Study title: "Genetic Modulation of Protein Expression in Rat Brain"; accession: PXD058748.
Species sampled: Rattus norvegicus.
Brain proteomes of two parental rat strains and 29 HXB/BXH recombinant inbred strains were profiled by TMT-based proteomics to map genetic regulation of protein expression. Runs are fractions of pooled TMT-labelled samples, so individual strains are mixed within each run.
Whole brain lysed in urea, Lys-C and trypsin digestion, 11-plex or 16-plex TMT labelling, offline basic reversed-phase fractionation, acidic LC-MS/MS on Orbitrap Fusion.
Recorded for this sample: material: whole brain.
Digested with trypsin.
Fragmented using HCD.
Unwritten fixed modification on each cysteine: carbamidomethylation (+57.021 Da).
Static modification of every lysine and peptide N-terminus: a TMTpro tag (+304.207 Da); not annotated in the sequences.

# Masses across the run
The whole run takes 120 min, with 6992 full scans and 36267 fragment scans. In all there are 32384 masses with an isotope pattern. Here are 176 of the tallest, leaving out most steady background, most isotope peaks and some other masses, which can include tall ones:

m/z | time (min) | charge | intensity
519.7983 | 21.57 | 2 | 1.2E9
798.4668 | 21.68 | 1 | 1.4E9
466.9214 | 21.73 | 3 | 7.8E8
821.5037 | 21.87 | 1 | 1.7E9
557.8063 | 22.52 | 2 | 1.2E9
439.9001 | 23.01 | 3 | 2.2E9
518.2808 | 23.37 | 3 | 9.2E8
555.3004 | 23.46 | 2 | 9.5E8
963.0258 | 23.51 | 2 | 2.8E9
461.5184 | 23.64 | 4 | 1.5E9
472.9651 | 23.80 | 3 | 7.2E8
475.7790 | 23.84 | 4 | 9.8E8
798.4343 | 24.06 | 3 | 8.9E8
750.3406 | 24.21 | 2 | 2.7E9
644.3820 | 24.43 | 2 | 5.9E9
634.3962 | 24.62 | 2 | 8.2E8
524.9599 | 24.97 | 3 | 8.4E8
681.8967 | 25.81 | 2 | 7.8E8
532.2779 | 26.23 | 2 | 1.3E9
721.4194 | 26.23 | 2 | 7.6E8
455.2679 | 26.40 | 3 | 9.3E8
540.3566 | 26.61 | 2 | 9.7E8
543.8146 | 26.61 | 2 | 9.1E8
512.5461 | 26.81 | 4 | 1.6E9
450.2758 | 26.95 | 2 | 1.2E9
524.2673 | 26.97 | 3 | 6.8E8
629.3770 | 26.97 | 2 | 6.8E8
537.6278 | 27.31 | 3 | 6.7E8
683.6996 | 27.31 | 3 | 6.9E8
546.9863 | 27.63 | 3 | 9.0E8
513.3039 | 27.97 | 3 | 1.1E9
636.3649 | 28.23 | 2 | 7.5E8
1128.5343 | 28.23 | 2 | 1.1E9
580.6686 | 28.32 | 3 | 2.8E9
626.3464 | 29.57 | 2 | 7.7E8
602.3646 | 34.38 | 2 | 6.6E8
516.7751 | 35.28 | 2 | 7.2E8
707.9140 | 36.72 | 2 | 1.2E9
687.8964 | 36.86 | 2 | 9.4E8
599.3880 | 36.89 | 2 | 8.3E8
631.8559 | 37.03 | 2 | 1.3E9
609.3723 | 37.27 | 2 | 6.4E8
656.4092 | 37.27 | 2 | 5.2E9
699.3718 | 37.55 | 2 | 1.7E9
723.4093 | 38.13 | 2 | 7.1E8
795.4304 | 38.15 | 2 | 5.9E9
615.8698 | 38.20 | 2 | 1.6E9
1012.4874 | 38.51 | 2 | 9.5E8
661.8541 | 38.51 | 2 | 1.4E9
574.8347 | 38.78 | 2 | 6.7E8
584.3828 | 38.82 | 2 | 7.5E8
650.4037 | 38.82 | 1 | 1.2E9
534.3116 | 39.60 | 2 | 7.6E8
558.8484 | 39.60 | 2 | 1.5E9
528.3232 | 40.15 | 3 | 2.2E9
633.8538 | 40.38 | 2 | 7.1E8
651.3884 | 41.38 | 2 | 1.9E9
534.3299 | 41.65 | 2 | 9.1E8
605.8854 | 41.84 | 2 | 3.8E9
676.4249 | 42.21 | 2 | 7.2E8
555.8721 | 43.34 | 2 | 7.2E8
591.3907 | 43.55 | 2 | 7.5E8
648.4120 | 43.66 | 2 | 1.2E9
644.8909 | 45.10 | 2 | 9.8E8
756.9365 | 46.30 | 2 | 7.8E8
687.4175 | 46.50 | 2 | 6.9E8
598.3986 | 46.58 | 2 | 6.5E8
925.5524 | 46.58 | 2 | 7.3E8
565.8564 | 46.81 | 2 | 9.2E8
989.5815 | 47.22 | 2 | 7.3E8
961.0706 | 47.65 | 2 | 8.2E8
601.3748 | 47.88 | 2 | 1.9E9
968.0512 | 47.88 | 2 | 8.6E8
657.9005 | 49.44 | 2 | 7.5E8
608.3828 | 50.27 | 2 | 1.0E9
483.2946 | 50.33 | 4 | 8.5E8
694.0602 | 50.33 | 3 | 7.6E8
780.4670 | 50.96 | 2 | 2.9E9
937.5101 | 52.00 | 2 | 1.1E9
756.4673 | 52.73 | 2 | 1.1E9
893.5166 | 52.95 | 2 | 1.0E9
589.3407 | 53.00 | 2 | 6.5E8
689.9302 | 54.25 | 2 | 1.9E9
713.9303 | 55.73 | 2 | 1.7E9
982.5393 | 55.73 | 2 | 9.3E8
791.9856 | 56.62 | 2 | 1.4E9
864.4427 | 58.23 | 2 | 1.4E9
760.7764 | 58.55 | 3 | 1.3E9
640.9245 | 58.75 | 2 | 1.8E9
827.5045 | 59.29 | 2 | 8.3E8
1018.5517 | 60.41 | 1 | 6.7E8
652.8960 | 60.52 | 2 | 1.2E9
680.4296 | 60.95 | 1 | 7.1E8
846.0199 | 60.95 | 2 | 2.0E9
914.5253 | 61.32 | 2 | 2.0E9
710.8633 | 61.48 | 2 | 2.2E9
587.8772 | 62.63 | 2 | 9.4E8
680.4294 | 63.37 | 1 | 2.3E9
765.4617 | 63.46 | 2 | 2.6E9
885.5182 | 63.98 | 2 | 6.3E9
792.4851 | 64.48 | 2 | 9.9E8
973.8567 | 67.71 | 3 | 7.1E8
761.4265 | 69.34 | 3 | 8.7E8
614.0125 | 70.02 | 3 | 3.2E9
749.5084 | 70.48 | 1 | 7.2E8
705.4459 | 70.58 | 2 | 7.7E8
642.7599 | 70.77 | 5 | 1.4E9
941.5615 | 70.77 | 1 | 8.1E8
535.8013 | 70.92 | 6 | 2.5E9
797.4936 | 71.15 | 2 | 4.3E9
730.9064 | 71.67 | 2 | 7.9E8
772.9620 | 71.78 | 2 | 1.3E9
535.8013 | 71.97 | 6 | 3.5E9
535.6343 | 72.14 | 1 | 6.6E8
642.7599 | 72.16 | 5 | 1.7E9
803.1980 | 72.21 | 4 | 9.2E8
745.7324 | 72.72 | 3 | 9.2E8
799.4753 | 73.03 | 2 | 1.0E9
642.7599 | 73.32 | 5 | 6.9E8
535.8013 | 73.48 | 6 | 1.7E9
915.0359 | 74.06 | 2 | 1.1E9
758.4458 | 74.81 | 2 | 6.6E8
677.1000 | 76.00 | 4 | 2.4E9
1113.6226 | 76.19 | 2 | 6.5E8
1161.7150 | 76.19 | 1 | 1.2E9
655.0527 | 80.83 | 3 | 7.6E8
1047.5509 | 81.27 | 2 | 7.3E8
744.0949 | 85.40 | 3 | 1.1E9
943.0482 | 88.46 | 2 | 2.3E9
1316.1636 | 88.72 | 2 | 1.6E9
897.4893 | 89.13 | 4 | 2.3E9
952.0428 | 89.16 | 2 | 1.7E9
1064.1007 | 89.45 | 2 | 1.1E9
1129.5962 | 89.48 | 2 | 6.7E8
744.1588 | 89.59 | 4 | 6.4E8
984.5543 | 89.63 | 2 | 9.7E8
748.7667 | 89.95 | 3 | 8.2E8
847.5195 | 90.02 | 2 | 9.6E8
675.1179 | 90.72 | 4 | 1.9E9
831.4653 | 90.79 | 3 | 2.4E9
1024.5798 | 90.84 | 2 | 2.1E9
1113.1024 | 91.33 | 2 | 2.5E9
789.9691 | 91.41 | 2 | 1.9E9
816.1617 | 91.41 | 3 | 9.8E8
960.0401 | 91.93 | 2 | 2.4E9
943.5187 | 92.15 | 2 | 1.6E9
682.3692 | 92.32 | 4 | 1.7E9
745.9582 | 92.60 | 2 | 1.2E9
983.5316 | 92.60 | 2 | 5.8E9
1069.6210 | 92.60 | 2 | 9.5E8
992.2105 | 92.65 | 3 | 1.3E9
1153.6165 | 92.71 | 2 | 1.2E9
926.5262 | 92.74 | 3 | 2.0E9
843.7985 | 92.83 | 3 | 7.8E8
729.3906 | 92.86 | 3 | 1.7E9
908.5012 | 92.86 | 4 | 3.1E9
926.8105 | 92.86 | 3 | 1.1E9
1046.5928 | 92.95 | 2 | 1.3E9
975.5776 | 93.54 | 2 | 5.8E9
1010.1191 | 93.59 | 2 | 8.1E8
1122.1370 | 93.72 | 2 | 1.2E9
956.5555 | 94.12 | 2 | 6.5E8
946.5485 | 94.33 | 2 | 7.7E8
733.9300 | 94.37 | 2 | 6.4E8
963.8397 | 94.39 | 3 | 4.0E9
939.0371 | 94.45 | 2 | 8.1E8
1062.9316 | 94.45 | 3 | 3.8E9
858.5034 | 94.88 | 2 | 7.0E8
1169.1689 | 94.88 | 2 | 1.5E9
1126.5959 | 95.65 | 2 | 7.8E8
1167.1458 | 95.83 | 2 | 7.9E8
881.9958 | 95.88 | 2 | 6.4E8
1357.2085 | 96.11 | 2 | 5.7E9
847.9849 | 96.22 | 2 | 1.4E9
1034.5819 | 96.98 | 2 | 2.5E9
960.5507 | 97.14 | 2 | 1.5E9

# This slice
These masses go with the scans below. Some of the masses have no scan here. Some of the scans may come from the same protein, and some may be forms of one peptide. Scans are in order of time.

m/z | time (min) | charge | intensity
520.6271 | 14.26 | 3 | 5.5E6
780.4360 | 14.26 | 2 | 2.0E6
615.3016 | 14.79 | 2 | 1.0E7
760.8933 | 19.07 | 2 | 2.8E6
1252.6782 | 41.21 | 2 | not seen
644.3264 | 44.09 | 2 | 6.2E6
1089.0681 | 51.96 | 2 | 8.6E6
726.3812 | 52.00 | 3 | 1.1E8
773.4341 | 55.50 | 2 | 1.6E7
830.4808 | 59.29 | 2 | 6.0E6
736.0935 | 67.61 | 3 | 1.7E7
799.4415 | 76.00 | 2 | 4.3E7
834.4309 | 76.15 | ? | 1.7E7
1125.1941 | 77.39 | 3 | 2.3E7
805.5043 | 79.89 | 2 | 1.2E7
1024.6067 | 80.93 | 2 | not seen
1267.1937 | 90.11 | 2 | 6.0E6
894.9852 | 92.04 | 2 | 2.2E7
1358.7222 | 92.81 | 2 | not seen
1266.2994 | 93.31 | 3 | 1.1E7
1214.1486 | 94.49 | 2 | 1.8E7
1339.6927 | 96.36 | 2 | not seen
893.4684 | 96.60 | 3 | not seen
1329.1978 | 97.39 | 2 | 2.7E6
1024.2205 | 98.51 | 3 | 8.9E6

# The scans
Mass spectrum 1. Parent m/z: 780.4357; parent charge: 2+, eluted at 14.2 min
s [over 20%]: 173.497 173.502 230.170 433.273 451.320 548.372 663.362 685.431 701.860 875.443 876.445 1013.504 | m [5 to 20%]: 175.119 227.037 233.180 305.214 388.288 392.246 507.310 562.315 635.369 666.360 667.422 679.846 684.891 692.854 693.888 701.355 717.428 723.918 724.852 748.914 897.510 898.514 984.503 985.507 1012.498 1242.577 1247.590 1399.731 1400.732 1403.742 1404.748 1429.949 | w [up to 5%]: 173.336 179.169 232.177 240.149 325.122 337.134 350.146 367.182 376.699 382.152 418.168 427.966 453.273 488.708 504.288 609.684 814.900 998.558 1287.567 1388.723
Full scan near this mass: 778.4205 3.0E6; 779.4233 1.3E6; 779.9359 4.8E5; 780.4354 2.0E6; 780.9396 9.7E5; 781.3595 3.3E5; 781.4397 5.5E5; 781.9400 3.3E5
Fragment matches: 451.320 (y1); 548.372 (y2); 685.431 (y3); 897.510 (y5); 998.558 (y6); 433.273 (b1); 562.315 (b2); 663.362 (b3); 875.443 (b5); 1012.498 (b6); 667.422 (y3-H2O); 635.369 (a3); 984.503 (a6); 350.146 (int PDH); 305.214 (whole tag)
Candidate sequences:
1. QETPDHPK - 99%
Source protein: Diacylglycerol kinase gamma (Dgkg, P49620)

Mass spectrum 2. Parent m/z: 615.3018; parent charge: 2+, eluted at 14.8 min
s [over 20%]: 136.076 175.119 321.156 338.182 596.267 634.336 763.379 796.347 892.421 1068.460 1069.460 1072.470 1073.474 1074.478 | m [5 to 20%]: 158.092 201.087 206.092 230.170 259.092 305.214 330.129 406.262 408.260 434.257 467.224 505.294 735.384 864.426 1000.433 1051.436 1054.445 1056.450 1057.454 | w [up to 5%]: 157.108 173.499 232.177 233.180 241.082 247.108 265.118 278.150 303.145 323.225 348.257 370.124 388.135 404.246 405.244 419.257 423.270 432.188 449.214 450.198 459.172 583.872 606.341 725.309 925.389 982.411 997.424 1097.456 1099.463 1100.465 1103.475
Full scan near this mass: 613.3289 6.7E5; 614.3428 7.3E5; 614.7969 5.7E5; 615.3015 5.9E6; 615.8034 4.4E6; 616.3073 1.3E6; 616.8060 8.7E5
Fragment matches: 175.119 (y1); 338.182 (y2); 467.224 (y3); 596.267 (y4); 725.309 (y5); 796.347 (y6); 434.257 (b1); 505.294 (b2); 634.336 (b3); 763.379 (b4); 892.421 (b5); 157.108 (y1-H2O); 158.092 (y1-NH3); 321.156 (y2-NH3); 449.214 (y3-H2O); 450.198 (y3-NH3); 406.262 (a1); 606.341 (a3); 735.384 (a4); 864.426 (a5); 201.087 (int AE); 241.082 (int EE-H2O); 259.092 (int EE); 330.129 (int AEE); 370.124 (int EEE-H2O); 388.135 (int EEE); 459.172 (int AEEE); 136.076 (imm(Y)); 305.214 (whole tag)
Candidate sequences:
1. EAEEEYR - 99%
Source protein: LUC7-like (Luc7l1, G3V9R0)

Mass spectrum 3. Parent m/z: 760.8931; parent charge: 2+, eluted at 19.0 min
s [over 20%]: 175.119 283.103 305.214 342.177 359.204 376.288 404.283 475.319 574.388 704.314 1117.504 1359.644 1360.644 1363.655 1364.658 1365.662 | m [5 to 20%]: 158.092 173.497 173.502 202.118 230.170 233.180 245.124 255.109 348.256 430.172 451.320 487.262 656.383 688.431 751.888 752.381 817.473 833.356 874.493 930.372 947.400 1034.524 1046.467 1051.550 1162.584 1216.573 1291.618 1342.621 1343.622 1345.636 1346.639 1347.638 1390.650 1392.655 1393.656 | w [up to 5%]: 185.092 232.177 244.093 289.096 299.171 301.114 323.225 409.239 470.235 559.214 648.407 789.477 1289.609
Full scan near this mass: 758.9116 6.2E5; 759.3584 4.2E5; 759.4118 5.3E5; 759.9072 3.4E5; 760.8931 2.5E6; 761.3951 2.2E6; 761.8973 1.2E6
Fragment matches: 175.119 (y1); 359.204 (y3); 487.262 (y4); 704.314 (y6); 833.356 (y7); 947.400 (y8); 1046.467 (y9); 1117.504 (y10); 404.283 (b1); 475.319 (b2); 574.388 (b3); 688.431 (b4); 817.473 (b5); 874.493 (b6); 1034.524 (b7); 1162.584 (b8); 158.092 (y1-NH3); 245.124 (y2-NH3); 342.177 (y3-NH3); 470.235 (y4-NH3); 930.372 (y8-NH3); 376.288 (a1); 789.477 (a5); 751.888 (precursor-H2O(2+)); 752.381 (precursor-NH3(2+)); 185.092 (int PS); 244.093 (int NE); 283.103 (int NEG-H2O); 289.096 (int CQ); 301.114 (int NEG); 305.214 (whole tag)
Candidate sequences:
1. VAVNEGCQPSR - 99%
Source protein: Filamin B (Flnb, A0A0G2JXT8)

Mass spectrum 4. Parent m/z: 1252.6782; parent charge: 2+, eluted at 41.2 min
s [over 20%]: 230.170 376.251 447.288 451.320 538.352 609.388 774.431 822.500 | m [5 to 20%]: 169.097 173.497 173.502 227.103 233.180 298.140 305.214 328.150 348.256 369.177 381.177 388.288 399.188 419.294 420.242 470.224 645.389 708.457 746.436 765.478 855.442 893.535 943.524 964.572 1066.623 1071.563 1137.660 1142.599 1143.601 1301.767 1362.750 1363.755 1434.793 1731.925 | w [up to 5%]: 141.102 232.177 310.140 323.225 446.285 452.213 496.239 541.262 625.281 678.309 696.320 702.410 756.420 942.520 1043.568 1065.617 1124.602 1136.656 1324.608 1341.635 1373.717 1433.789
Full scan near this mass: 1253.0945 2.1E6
Fragment matches: 451.320 (y1); 538.352 (y2); 609.388 (y3); 708.457 (y4); 765.478 (y5); 822.500 (y6); 893.535 (y7); 964.572 (y8); 1065.617 (y9); 1136.656 (y10); 1362.750 (y12); 1433.789 (y13); 376.251 (b1); 447.288 (b2); 645.389 (b4); 774.431 (b5); 942.520 (b7); 1071.563 (b8); 1142.599 (b9); 756.420 (b5-H2O); 348.256 (a1); 419.294 (a2); 746.436 (a5); 1043.568 (a8); 141.102 (int AP-CO); 169.097 (int AP); 227.103 (int EP); 298.140 (int EPA); 310.140 (int PTE-H2O); 328.150 (int PTE); 369.177 (int PAEA); 399.188 (int APTE); 470.224 (int PEATA); 496.239 (int PTEPA); 541.262 (int PEATAA); 625.281 (int PTEPAE); 305.214 (whole tag); 1066.623 (y9 iso1); 1137.660 (y10 iso1); 1143.601 (b9 iso1); 1363.755 (y12 iso1)
Candidate sequences:
1. AAPTEPAEAPEATAAGGVASK - 99%
Source protein: Triokinase/FMN cyclase (Tkfc, Q4KLZ6)

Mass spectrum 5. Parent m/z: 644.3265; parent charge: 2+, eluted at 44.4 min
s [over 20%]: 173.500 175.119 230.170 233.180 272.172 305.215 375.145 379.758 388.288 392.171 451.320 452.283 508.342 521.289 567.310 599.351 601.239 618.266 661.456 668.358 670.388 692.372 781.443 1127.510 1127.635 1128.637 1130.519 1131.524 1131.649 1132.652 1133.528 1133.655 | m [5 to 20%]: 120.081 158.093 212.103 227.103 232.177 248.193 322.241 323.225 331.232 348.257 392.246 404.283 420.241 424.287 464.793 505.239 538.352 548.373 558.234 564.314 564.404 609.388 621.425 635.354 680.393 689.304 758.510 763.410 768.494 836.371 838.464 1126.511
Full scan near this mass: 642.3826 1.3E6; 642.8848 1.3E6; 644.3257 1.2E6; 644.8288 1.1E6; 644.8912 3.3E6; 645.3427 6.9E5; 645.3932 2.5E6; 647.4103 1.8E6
Fragment matches: 175.119 (y1); 392.171 (y3); 618.266 (y5); 689.304 (y6); 836.371 (y7); 452.283 (b1); 599.351 (b2); 670.388 (b3); 158.093 (y1-NH3); 375.145 (y3-NH3); 601.239 (y5-NH3); 424.287 (a1); 120.081 (imm(F)); 305.215 (whole tag)
Candidate sequences:
1. FFAPECGR - 98%
Source protein: PDZ and LIM domain protein 5 (Pdlim5, Q62920)

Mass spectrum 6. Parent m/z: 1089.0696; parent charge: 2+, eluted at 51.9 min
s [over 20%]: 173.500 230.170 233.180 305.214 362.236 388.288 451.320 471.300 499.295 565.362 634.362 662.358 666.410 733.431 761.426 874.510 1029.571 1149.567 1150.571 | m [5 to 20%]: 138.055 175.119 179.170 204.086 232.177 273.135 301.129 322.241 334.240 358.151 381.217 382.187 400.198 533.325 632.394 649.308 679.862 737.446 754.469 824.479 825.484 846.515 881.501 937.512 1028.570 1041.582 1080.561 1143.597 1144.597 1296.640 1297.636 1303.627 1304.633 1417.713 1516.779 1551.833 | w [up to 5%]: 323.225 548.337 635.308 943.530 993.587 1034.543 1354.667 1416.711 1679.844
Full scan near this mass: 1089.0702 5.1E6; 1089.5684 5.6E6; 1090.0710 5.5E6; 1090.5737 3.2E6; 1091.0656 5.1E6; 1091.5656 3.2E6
Fragment matches: 451.320 (y1); 565.362 (y2); 666.410 (y3); 737.446 (y4); 824.479 (y5); 881.501 (y6); 1028.570 (y7); 1143.597 (y8); 1303.627 (y9); 1416.711 (y10); 362.236 (b1); 499.295 (b2); 662.358 (b3); 761.426 (b4); 874.510 (b5); 1034.543 (b6); 1149.567 (b7); 1296.640 (b8); 548.337 (y2-NH3); 334.240 (a1); 471.300 (a2); 634.362 (a3); 733.431 (a4); 846.515 (a5); 1080.561 (precursor-NH3(2+)); 273.135 (int HY-CO); 301.129 (int HY); 400.198 (int HYV); 305.214 (whole tag); 825.484 (y5 iso1); 1029.571 (y7 iso1); 1150.571 (b7 iso1); 1297.636 (b8 iso1); 1304.633 (y9 iso1)
Candidate sequences:
1. GHYVLCDFGSATNK - 99%
Source protein: AP2-associated protein kinase 1 (Aak1, P0C1X8)

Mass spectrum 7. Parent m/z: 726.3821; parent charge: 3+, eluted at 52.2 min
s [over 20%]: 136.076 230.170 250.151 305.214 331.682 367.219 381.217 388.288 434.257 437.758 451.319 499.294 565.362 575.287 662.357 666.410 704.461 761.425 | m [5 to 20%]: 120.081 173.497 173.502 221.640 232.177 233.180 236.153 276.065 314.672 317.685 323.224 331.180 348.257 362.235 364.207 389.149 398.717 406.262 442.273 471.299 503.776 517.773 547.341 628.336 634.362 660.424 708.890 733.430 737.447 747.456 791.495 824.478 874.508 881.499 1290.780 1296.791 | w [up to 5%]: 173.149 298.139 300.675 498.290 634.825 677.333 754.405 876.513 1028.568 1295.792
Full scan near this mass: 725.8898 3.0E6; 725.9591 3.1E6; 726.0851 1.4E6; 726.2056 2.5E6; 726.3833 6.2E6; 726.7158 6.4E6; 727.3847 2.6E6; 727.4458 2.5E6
The same neutral mass as scan 6, in a different charge state and at about the same time. Recurring here: that scan's b5, y1, y2, y3, y4, y5, y6 and y7.
Fragment matches: 451.319 (y1); 565.362 (y2); 666.410 (y3); 737.447 (y4); 824.478 (y5); 881.499 (y6); 1028.568 (y7); 362.235 (b1); 499.294 (b2); 250.151 (b2(2+)); 662.357 (b3); 331.682 (b3(2+)); 761.425 (b4); 381.217 (b4(2+)); 874.508 (b5); 437.758 (b5(2+)); 517.773 (b6(2+)); 575.287 (b7(2+)); 677.333 (b9(2+)); 471.299 (a2); 634.362 (a3); 733.430 (a4); 276.065 (int CD); 389.149 (int LCD); 120.081 (imm(F)); 136.076 (imm(Y)); 305.214 (whole tag)
Candidate sequences:
1. GHYVLCDFGSATNK - 99%
Source protein: AP2-associated protein kinase 1 (Aak1, P0C1X8)
Apparently also in the isolation window: ELLSPGVK, 2+, precursor 725.96. Ions: 547.341 (b2); 660.424 (b3); 704.461 (y4); 747.456 (b4); 791.495 (y5)

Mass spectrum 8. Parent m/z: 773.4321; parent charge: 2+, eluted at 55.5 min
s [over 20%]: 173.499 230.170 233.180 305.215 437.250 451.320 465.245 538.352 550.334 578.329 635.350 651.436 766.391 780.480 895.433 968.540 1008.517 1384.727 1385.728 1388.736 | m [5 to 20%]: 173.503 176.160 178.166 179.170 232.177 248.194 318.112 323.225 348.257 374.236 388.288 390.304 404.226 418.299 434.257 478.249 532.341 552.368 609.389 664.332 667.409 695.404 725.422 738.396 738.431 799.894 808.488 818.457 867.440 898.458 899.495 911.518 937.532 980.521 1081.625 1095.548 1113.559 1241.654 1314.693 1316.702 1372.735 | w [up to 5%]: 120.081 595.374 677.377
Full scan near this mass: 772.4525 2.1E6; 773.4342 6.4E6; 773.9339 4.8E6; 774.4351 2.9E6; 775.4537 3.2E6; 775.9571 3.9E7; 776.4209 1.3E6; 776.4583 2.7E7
Fragment matches: 451.320 (y1); 538.352 (y2); 651.436 (y3); 780.480 (y4); 911.518 (y5); 968.540 (y6); 1081.625 (y7); 465.245 (b1); 578.329 (b2); 635.350 (b3); 766.391 (b4); 895.433 (b5); 1008.517 (b6); 1095.548 (b7); 437.250 (a1); 550.334 (a2); 738.396 (a4); 867.440 (a5); 980.521 (a6); 318.112 (int GME); 305.215 (whole tag)
Candidate sequences:
1. CIGMELSK - 99%
Source protein: Oxysterol-binding protein-related protein 1 (Osbpl1a, Q8K4M9)

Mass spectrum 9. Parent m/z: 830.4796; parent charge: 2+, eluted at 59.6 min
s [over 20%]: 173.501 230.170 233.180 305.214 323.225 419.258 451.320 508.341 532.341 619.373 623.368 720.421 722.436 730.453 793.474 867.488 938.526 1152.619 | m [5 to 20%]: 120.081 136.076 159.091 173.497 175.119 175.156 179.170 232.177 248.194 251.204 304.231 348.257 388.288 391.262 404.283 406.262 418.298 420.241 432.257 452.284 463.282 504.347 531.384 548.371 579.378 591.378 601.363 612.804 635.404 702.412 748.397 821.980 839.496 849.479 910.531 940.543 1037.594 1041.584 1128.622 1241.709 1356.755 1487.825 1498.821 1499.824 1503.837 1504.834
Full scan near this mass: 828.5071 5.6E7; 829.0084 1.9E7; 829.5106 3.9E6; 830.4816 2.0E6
Fragment matches: 451.320 (y1); 508.341 (y2); 623.368 (y3); 722.436 (y4); 793.474 (y5); 940.543 (y6); 1041.584 (y7); 1128.622 (y8); 1241.709 (y9); 419.258 (b1); 532.341 (b2); 619.373 (b3); 720.421 (b4); 867.488 (b5); 938.526 (b6); 1037.594 (b7); 1152.619 (b8); 601.363 (b3-H2O); 702.412 (b4-H2O); 849.479 (b5-H2O); 391.262 (a1); 504.347 (a2); 591.378 (a3); 839.496 (a5); 910.531 (a6); 120.081 (imm(F)); 305.214 (whole tag)
Candidate sequences:
1. NLSTFAVDGK - 99%
Source protein: ES1 protein homolog, mitochondrial (P56571)

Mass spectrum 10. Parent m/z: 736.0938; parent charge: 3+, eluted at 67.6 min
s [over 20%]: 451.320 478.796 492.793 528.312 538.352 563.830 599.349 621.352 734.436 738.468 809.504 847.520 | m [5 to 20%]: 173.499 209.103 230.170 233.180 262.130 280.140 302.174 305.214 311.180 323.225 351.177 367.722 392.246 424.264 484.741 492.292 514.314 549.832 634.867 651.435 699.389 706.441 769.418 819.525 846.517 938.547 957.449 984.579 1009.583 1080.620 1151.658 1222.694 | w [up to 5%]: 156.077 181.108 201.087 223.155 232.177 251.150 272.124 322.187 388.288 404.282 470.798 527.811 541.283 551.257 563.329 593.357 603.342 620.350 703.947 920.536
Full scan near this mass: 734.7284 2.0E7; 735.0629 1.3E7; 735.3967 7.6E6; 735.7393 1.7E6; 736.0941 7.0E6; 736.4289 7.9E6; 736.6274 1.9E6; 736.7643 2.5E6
Fragment matches: 451.320 (y1); 538.352 (y2); 651.435 (y3); 738.468 (y4); 809.504 (y5); 938.547 (y6); 1009.583 (y7); 1080.620 (y8); 1151.658 (y9); 1222.694 (y10); 392.246 (b1); 621.352 (b3); 734.436 (b4); 847.520 (b5); 984.579 (b6); 492.793 (b6(2+)); 528.312 (b7(2+)); 563.830 (b8(2+)); 599.349 (b9(2+)); 634.867 (b10(2+)); 699.389 (b11(2+)); 920.536 (y6-H2O); 603.342 (b3-H2O); 769.418 (b13-H2O(2+)); 593.357 (a3); 706.441 (a4); 819.525 (a5); 181.108 (int HA-CO); 201.087 (int AE); 209.103 (int HA); 223.155 (int LH-CO); 251.150 (int LH); 272.124 (int AAE); 280.140 (int HAA); 322.187 (int LHA); 351.177 (int HAAA); 492.292 (int QLLH); 305.214 (whole tag)
Candidate sequences:
1. STQLLHAAAAEASLSK - 99%
Source protein: AP2-associated protein kinase 1 (Aak1, P0C1X8)

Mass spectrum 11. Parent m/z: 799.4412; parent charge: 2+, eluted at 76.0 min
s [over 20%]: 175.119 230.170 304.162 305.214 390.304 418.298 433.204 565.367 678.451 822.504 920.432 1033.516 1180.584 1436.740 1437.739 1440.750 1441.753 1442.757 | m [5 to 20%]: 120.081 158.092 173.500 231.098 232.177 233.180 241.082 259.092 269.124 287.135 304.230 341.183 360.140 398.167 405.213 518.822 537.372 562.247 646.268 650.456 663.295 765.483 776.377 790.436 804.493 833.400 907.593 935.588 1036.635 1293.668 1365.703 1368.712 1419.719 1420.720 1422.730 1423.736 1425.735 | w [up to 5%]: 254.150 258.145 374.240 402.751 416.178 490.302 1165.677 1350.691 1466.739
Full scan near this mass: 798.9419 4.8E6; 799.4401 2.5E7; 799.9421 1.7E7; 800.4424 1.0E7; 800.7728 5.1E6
Fragment matches: 175.119 (y1); 304.162 (y2); 433.204 (y3); 562.247 (y4); 663.295 (y5); 776.377 (y6); 833.400 (y7); 920.432 (y8); 1033.516 (y9); 1180.584 (y10); 418.298 (b1); 565.367 (b2); 678.451 (b3); 765.483 (b4); 822.504 (b5); 935.588 (b6); 1036.635 (b7); 1165.677 (b8); 158.092 (y1-NH3); 287.135 (y2-NH3); 416.178 (y3-NH3); 646.268 (y5-NH3); 804.493 (b5-H2O); 390.304 (a1); 537.372 (a2); 650.456 (a3); 907.593 (a6); 790.436 (precursor-H2O(2+)); 231.098 (int TE); 241.082 (int EE-H2O); 258.145 (int LSG); 259.092 (int EE); 360.140 (int TEE); 405.213 (int FLSG); 120.081 (imm(F)); 305.214 (whole tag)
Candidate sequences:
1. IFLSGITEEER - 99%
Source protein: SH3 and multiple ankyrin repeat domains protein 2 (Shank2, Q9QX74)

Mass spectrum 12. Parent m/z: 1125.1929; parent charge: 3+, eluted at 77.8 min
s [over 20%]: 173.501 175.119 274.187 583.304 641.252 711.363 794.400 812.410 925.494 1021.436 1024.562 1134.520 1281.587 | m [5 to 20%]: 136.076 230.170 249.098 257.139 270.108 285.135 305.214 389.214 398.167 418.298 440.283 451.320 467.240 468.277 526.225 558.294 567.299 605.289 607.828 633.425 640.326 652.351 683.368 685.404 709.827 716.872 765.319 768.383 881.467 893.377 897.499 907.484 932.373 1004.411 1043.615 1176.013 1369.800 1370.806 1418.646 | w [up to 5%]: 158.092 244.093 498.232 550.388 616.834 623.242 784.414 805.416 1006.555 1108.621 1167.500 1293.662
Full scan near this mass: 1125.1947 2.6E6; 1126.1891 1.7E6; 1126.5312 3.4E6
Fragment matches: 175.119 (y1); 274.187 (y2); 389.214 (y3); 605.289 (y5); 765.319 (y6); 893.377 (y7); 1021.436 (y8); 1134.520 (y9); 1281.587 (y10); 1418.646 (y11); 709.827 (y11(2+)); 468.277 (b1); 583.304 (b2); 640.326 (b3); 711.363 (b4); 812.410 (b5); 925.494 (b6); 1024.562 (b7); 1293.662 (b10); 158.092 (y1-NH3); 1004.411 (y8-NH3); 794.400 (b5-H2O); 907.484 (b6-H2O); 1006.555 (b7-H2O); 440.283 (a1); 683.368 (a4); 784.414 (a5); 897.499 (a6); 244.093 (int DQ); 257.139 (int HF-CO); 270.108 (int PGD); 285.135 (int HF); 398.167 (int PGDQ); 526.225 (int PGDQGA); 136.076 (imm(Y)); 305.214 (whole tag)
Candidate sequences:
1. YDGATIVPGDQGADYQHFIQQCTDDVR - 99%
Source protein: Coactosin-like protein (Cotl1, B0BNA5)

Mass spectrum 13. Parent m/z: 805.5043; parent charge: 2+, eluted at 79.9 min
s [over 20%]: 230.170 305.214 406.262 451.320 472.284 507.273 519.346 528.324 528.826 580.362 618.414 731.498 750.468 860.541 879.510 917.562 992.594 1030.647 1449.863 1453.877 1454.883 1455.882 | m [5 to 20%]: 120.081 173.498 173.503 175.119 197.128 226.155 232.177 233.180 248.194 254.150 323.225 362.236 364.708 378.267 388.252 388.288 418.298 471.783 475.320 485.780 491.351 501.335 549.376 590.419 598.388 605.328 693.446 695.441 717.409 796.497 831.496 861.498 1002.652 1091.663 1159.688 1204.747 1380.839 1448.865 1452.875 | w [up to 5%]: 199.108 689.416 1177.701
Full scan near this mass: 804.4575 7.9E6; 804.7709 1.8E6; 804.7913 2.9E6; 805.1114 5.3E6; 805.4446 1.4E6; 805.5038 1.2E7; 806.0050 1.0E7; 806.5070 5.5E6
Fragment matches: 451.320 (y1); 580.362 (y2); 693.446 (y3); 750.468 (y4); 879.510 (y5); 992.594 (y6); 1091.663 (y7); 1204.747 (y8); 406.262 (b1); 519.346 (b2); 618.414 (b3); 731.498 (b4); 860.541 (b5); 917.562 (b6); 1030.647 (b7); 1159.688 (b8); 861.498 (y5-H2O); 501.335 (b2-H2O); 378.267 (a1); 491.351 (a2); 590.419 (a3); 1002.652 (a7); 796.497 (precursor-H2O(2+)); 305.214 (whole tag)
Candidate sequences:
1. TLVLEGLEK - 99%
Source protein: von Willebrand factor A domain-containing protein 8 (Vwa8, A0A0G2K3W1)

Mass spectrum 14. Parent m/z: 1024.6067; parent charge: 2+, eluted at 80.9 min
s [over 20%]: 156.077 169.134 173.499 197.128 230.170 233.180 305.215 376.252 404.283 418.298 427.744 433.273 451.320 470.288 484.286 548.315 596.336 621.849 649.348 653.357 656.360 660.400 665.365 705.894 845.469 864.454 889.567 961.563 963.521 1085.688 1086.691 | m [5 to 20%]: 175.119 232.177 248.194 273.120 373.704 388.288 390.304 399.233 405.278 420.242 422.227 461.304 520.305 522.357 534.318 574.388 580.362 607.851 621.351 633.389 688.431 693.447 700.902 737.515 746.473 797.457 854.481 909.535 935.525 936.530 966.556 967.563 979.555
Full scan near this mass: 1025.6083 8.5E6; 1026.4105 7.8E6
Fragment matches: 451.320 (y1); 580.362 (y2); 693.447 (y3); 889.567 (y5); 1085.688 (y7); 433.273 (b1); 596.336 (b2); 653.357 (b3); 864.454 (b5); 963.521 (b6); 405.278 (a1); 935.525 (a6); 305.215 (whole tag); 936.530 (a6 iso1); 1086.691 (y7 iso1)
Candidate sequences:
1. QYGPNVPVPVLEK - 99%
Source protein: von Willebrand factor A domain-containing protein 8 (Vwa8, A0A0G2K3W1)

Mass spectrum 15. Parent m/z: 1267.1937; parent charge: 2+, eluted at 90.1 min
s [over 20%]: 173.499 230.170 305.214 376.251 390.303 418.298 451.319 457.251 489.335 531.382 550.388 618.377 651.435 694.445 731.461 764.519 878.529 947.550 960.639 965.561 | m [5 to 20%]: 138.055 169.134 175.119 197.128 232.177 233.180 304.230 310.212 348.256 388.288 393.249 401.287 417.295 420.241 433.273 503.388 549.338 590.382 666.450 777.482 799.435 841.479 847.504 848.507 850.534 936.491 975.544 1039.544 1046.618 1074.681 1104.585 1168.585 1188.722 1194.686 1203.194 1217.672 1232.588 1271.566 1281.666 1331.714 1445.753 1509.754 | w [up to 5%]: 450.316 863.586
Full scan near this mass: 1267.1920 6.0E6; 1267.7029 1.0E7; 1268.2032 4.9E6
Fragment matches: 451.319 (y1); 550.388 (y2); 651.435 (y3); 764.519 (y4); 863.586 (y5); 960.639 (y6); 1074.681 (y7); 1188.722 (y8); 418.298 (b1); 531.382 (b2); 694.445 (b3); 841.479 (b4); 1232.588 (b7); 777.482 (b4-CH4SO); 1039.544 (b6-CH4SO); 1168.585 (b7-CH4SO); 1281.666 (b8-CH4SO); 1509.754 (b10-CH4SO); 390.303 (a1); 503.388 (a2); 666.450 (a3); 169.134 (int PV-CO); 197.128 (int PV); 310.212 (int PVL); 305.214 (whole tag)
Candidate sequences:
1. ILYM[Oxidation]M[Oxidation]DEINNPVLTVK - 99%
Source protein: Cytochrome c oxidase subunit 2 (Mt-co2, P00406)

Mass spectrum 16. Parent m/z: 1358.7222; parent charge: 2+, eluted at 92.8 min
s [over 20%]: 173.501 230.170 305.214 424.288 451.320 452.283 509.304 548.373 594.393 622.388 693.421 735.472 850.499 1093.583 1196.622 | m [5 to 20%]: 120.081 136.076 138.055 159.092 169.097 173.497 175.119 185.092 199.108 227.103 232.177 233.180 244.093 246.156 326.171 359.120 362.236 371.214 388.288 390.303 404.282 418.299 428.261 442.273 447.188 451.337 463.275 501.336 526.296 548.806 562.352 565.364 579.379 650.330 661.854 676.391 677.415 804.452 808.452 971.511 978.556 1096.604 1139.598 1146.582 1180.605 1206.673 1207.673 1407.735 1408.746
Fragment matches: 451.320 (y1); 579.379 (y2); 693.421 (y3); 808.452 (y4); 971.511 (y5); 1139.598 (y7); 1196.622 (y8); 452.283 (b1); 509.304 (b2); 622.388 (b3); 735.472 (b4); 850.499 (b5); 978.556 (b6); 1093.583 (b7); 1206.673 (b8); 1407.735 (b10); 562.352 (y2-NH3); 676.391 (y3-NH3); 424.288 (a1); 594.393 (a3); 169.097 (int PA); 244.093 (int DQ); 359.120 (int DQD); 447.188 (int PAYD); 120.081 (imm(F)); 136.076 (imm(Y)); 305.214 (whole tag); 1207.673 (b8 iso1)
Candidate sequences:
1. FGLLDQDLSNIGPAYDNQK - 99%
Source protein: ASH2 like histone lysine methyltransferase complex subunit (Ash2l, A0A0G2JT90)

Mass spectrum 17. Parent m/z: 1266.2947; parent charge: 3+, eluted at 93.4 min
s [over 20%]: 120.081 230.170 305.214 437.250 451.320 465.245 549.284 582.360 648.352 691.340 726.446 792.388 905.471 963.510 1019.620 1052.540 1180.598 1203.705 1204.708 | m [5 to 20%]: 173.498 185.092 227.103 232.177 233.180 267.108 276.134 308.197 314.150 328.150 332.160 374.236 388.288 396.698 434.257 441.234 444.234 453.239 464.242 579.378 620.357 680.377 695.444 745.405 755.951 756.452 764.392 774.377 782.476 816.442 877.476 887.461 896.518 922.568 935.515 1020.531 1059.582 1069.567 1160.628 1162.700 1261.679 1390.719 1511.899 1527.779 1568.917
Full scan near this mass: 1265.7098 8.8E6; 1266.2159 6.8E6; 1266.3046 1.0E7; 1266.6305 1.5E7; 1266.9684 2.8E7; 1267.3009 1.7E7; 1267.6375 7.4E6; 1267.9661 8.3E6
Fragment matches: 451.320 (y1); 582.360 (y2); 695.444 (y3); 782.476 (y4); 896.518 (y5); 1059.582 (y6); 1160.628 (y7); 1261.679 (y8); 1390.719 (y9); 1527.779 (y10); 764.392 (y10(2+)); 465.245 (b1); 691.340 (b3); 792.388 (b4); 905.471 (b5); 1052.540 (b6); 1180.598 (b7); 774.377 (b4-H2O); 887.461 (b5-H2O); 437.250 (a1); 877.476 (a5); 185.092 (int PS); 227.103 (int PE); 267.108 (int HE); 276.134 (int FQ); 314.150 (int PSF-H2O); 328.150 (int PET); 332.160 (int PSF); 441.234 (int PETL); 120.081 (imm(F)); 305.214 (whole tag)
Candidate sequences:
1. CPETLFQPSFIGMESAGIHETTYNSIMK - 99%
Source protein: Actin, aortic smooth muscle (Acta2, P62738) (or a close relative)
Apparently also in the isolation window: EDVPAFGPPLPSPPVFQK, 2+, precursor 1265.71. Ions: 549.284 (b2); 579.378 (y2); 648.352 (b3); 726.446 (y3); 745.405 (b4); 816.442 (b5); 922.568 (y5); 963.510 (b6); 1019.620 (y6); 1020.531 (b7); 1203.705 (y8)

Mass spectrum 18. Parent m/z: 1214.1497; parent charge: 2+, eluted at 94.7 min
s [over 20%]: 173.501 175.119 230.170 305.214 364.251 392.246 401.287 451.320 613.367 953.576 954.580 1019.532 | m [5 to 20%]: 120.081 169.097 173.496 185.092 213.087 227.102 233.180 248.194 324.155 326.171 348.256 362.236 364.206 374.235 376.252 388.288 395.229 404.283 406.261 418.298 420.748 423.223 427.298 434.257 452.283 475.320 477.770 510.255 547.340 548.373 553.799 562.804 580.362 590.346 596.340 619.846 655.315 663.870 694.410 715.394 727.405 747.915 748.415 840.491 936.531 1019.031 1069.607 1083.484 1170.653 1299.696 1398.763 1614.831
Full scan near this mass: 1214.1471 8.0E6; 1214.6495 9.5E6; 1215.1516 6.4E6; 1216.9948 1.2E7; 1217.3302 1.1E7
Fragment matches: 175.119 (y1); 401.287 (y3); 613.367 (y5); 840.491 (y8); 953.576 (y9); 392.246 (b1); 715.394 (b4); 596.340 (y5-NH3); 364.251 (a1); 324.155 (int PPE); 326.171 (int PEV); 423.223 (int PPEV); 510.255 (int PPEVS); 305.214 (whole tag); 954.580 (y9 iso1)
Candidate sequences:
1. SPPEVSEVETDLGAVPDLLR - 90%
Source protein: Rab3 GTPase-activating protein non-catalytic subunit (Rab3gap2, Q5U1Z0)

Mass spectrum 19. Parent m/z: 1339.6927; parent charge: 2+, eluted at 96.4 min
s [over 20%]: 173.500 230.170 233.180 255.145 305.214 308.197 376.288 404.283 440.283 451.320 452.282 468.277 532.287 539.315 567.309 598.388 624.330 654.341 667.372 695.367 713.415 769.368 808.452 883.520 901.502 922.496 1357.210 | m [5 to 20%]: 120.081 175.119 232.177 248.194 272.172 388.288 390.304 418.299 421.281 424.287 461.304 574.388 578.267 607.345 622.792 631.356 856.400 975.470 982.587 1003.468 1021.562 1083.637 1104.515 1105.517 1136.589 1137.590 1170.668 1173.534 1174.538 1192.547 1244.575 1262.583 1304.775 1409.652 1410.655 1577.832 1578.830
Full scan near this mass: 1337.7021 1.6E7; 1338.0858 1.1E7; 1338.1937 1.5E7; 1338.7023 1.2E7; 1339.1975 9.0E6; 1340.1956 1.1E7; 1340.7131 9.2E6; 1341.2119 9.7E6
Fragment matches: 451.320 (y1); 598.388 (y2); 713.415 (y3); 883.520 (y5); 982.587 (y6); 1083.637 (y7); 1170.668 (y8); 468.277 (b1); 539.315 (b2); 654.341 (b3); 769.368 (b4); 856.400 (b5); 1003.468 (b6); 1104.515 (b7); 1262.583 (b9); 1409.652 (b10); 1173.534 (b8-H2O); 1244.575 (b9-H2O); 440.283 (a1); 975.470 (a6); 120.081 (imm(F)); 305.214 (whole tag); 1105.517 (b7 iso1); 1174.538 (b8-H2O iso1); 1410.655 (b10 iso1)
Candidate sequences:
1. YADDSFTSAFVSTVGIDFK - 99%
Source protein: Ras-related protein Rab-3C (Rab3c, P62824)

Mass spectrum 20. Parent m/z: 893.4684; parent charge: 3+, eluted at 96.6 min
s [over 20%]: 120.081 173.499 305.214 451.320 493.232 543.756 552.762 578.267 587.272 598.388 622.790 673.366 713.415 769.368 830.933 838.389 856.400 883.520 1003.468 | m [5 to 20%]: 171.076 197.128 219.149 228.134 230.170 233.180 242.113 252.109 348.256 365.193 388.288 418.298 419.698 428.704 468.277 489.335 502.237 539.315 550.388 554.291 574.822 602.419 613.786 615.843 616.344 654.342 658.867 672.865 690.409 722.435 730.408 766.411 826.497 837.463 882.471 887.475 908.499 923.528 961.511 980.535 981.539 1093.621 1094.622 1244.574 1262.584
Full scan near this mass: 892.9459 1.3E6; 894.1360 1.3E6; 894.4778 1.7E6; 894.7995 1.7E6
The same neutral mass as scan 19, at another charge and at about the same time. Shared peaks include that scan's b4, b5, b6, b9, y1, y2, y3 and y5.
Fragment matches: 451.320 (y1); 598.388 (y2); 713.415 (y3); 826.497 (y4); 883.520 (y5); 468.277 (b1); 539.315 (b2); 654.342 (b3); 769.368 (b4); 856.400 (b5); 1003.468 (b6); 1262.584 (b9); 838.389 (b5-H2O); 1244.574 (b9-H2O); 120.081 (imm(F)); 305.214 (whole tag)
Candidate sequences:
1. YADDSFTSAFVSTVGIDFK - 99%
Source protein: Ras-related protein Rab-3C (Rab3c, P62824)

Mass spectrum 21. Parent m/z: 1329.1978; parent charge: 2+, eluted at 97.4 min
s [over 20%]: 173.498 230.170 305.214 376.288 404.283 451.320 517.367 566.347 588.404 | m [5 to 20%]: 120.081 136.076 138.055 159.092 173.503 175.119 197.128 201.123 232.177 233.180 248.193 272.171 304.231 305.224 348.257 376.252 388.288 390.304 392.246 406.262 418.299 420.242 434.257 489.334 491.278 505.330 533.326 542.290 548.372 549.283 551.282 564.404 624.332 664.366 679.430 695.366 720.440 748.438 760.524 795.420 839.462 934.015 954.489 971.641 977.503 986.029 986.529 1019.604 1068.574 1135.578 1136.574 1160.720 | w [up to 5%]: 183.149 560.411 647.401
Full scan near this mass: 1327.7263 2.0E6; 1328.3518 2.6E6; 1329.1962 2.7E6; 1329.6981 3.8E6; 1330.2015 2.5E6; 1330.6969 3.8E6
Fragment matches: 451.320 (y1); 566.347 (y2); 679.430 (y3); 839.462 (y4); 954.489 (y5); 404.283 (b1); 517.367 (b2); 588.404 (b3); 748.438 (b4); 977.503 (b7); 1135.578 (b9); 376.288 (a1); 560.411 (a3); 720.440 (a4); 159.092 (imm(W)); 305.214 (whole tag)
Candidate sequences:
1. VLACGGDGTVGWILDCIDK - 99%
Source protein: Diacylglycerol kinase gamma (Dgkg, P49620)

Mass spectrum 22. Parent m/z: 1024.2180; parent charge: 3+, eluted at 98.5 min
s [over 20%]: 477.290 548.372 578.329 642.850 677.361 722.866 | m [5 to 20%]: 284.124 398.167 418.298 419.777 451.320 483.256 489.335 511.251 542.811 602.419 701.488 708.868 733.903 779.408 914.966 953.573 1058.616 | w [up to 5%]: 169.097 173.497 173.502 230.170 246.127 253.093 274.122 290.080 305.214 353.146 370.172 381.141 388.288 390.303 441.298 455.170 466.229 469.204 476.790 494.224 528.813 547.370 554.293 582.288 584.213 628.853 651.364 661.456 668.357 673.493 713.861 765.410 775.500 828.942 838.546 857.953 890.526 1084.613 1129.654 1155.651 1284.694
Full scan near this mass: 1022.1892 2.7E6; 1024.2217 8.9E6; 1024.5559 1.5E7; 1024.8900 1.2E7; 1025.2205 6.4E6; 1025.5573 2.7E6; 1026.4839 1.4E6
Fragment matches: 451.320 (y1); 548.372 (y2); 661.456 (y3); 775.500 (y4); 890.526 (y5); 1058.616 (y7); 1129.654 (y8); 418.298 (b1); 489.335 (b2); 602.419 (b3); 701.488 (b4); 838.546 (b5); 419.777 (b5(2+)); 953.573 (b6); 477.290 (b6(2+)); 1084.613 (b7); 542.811 (b7(2+)); 1155.651 (b8); 578.329 (b8(2+)); 1284.694 (b9); 642.850 (b9(2+)); 722.866 (b10(2+)); 779.408 (b11(2+)); 828.942 (b12(2+)); 914.966 (b14(2+)); 713.861 (b10-H2O(2+)); 390.303 (a1); 673.493 (a4); 169.097 (int AP); 246.127 (int CI-CO); 253.093 (int HD); 274.122 (int CI); 284.124 (int PAD); 290.080 (int EC); 398.167 (int PADN); 455.170 (int HDMA); 511.251 (int PADNI); 305.214 (whole tag)
Candidate sequences:
1. LALVHDMAECIVGDIAPADNIPK - 99%
Source protein: 5'-deoxynucleotidase HDDC2 (Hddc2, A0ABK0L4Q4)

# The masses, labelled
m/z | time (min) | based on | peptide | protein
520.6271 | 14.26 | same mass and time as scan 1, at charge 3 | QETPDHPK | Dgkg
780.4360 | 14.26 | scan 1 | QETPDHPK | Dgkg
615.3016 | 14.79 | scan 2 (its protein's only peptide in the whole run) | EAEEEYR | Luc7l1 (rests on one peptide)
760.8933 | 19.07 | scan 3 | VAVNEGCQPSR | Flnb
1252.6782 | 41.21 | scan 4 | AAPTEPAEAPEATAAGGVASK | Tkfc
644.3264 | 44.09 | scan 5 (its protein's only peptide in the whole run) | FFAPECGR | Pdlim5 (rests on one peptide)
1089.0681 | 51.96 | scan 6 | GHYVLCDFGSATNK | Aak1
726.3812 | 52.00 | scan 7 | GHYVLCDFGSATNK | Aak1
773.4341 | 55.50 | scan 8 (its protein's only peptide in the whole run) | CIGMELSK | Osbpl1a (rests on one peptide)
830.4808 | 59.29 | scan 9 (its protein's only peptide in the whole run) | NLSTFAVDGK | ES1 protein homolog, mitochondrial (P56571) (rests on one peptide)
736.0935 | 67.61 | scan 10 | STQLLHAAAAEASLSK | Aak1
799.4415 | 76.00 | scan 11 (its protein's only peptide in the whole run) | IFLSGITEEER | Shank2 (rests on one peptide)
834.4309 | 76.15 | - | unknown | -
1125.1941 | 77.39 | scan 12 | YDGATIVPGDQGADYQHFIQQCTDDVR | Cotl1
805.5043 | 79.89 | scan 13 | TLVLEGLEK | Vwa8
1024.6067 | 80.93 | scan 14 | QYGPNVPVPVLEK | Vwa8
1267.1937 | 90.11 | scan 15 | ILYM[Oxidation]M[Oxidation]DEINNPVLTVK | Mt-co2
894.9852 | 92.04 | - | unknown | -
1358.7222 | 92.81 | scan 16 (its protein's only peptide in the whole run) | FGLLDQDLSNIGPAYDNQK | Ash2l (rests on one peptide)
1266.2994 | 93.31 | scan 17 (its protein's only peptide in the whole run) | CPETLFQPSFIGMESAGIHETTYNSIMK | Acta2 (or a close relative) (rests on one peptide)
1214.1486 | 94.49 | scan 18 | SPPEVSEVETDLGAVPDLLR | Rab3gap2
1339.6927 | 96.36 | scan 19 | YADDSFTSAFVSTVGIDFK | Rab3c
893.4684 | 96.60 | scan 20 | YADDSFTSAFVSTVGIDFK | Rab3c
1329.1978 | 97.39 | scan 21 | VLACGGDGTVGWILDCIDK | Dgkg
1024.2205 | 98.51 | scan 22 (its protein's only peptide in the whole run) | LALVHDMAECIVGDIAPADNIPK | Hddc2 (rests on one peptide)

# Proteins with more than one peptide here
- Scans 1 and 21: 2 peptides of Diacylglycerol kinase gamma (Dgkg, P49620). These scans cover residues 85-92 and 484-502 of its 788 residues.
- Scans 6, 7 and 10: 2 peptides of AP2-associated protein kinase 1 (Aak1, P0C1X8). These scans cover residues 188-201 and 653-668 of its 962 residues.
- Scans 13 and 14: 2 peptides of von Willebrand factor A domain-containing protein 8 (Vwa8, A0A0G2K3W1). These scans cover residues 171-179 and 941-953 of its 1905 residues.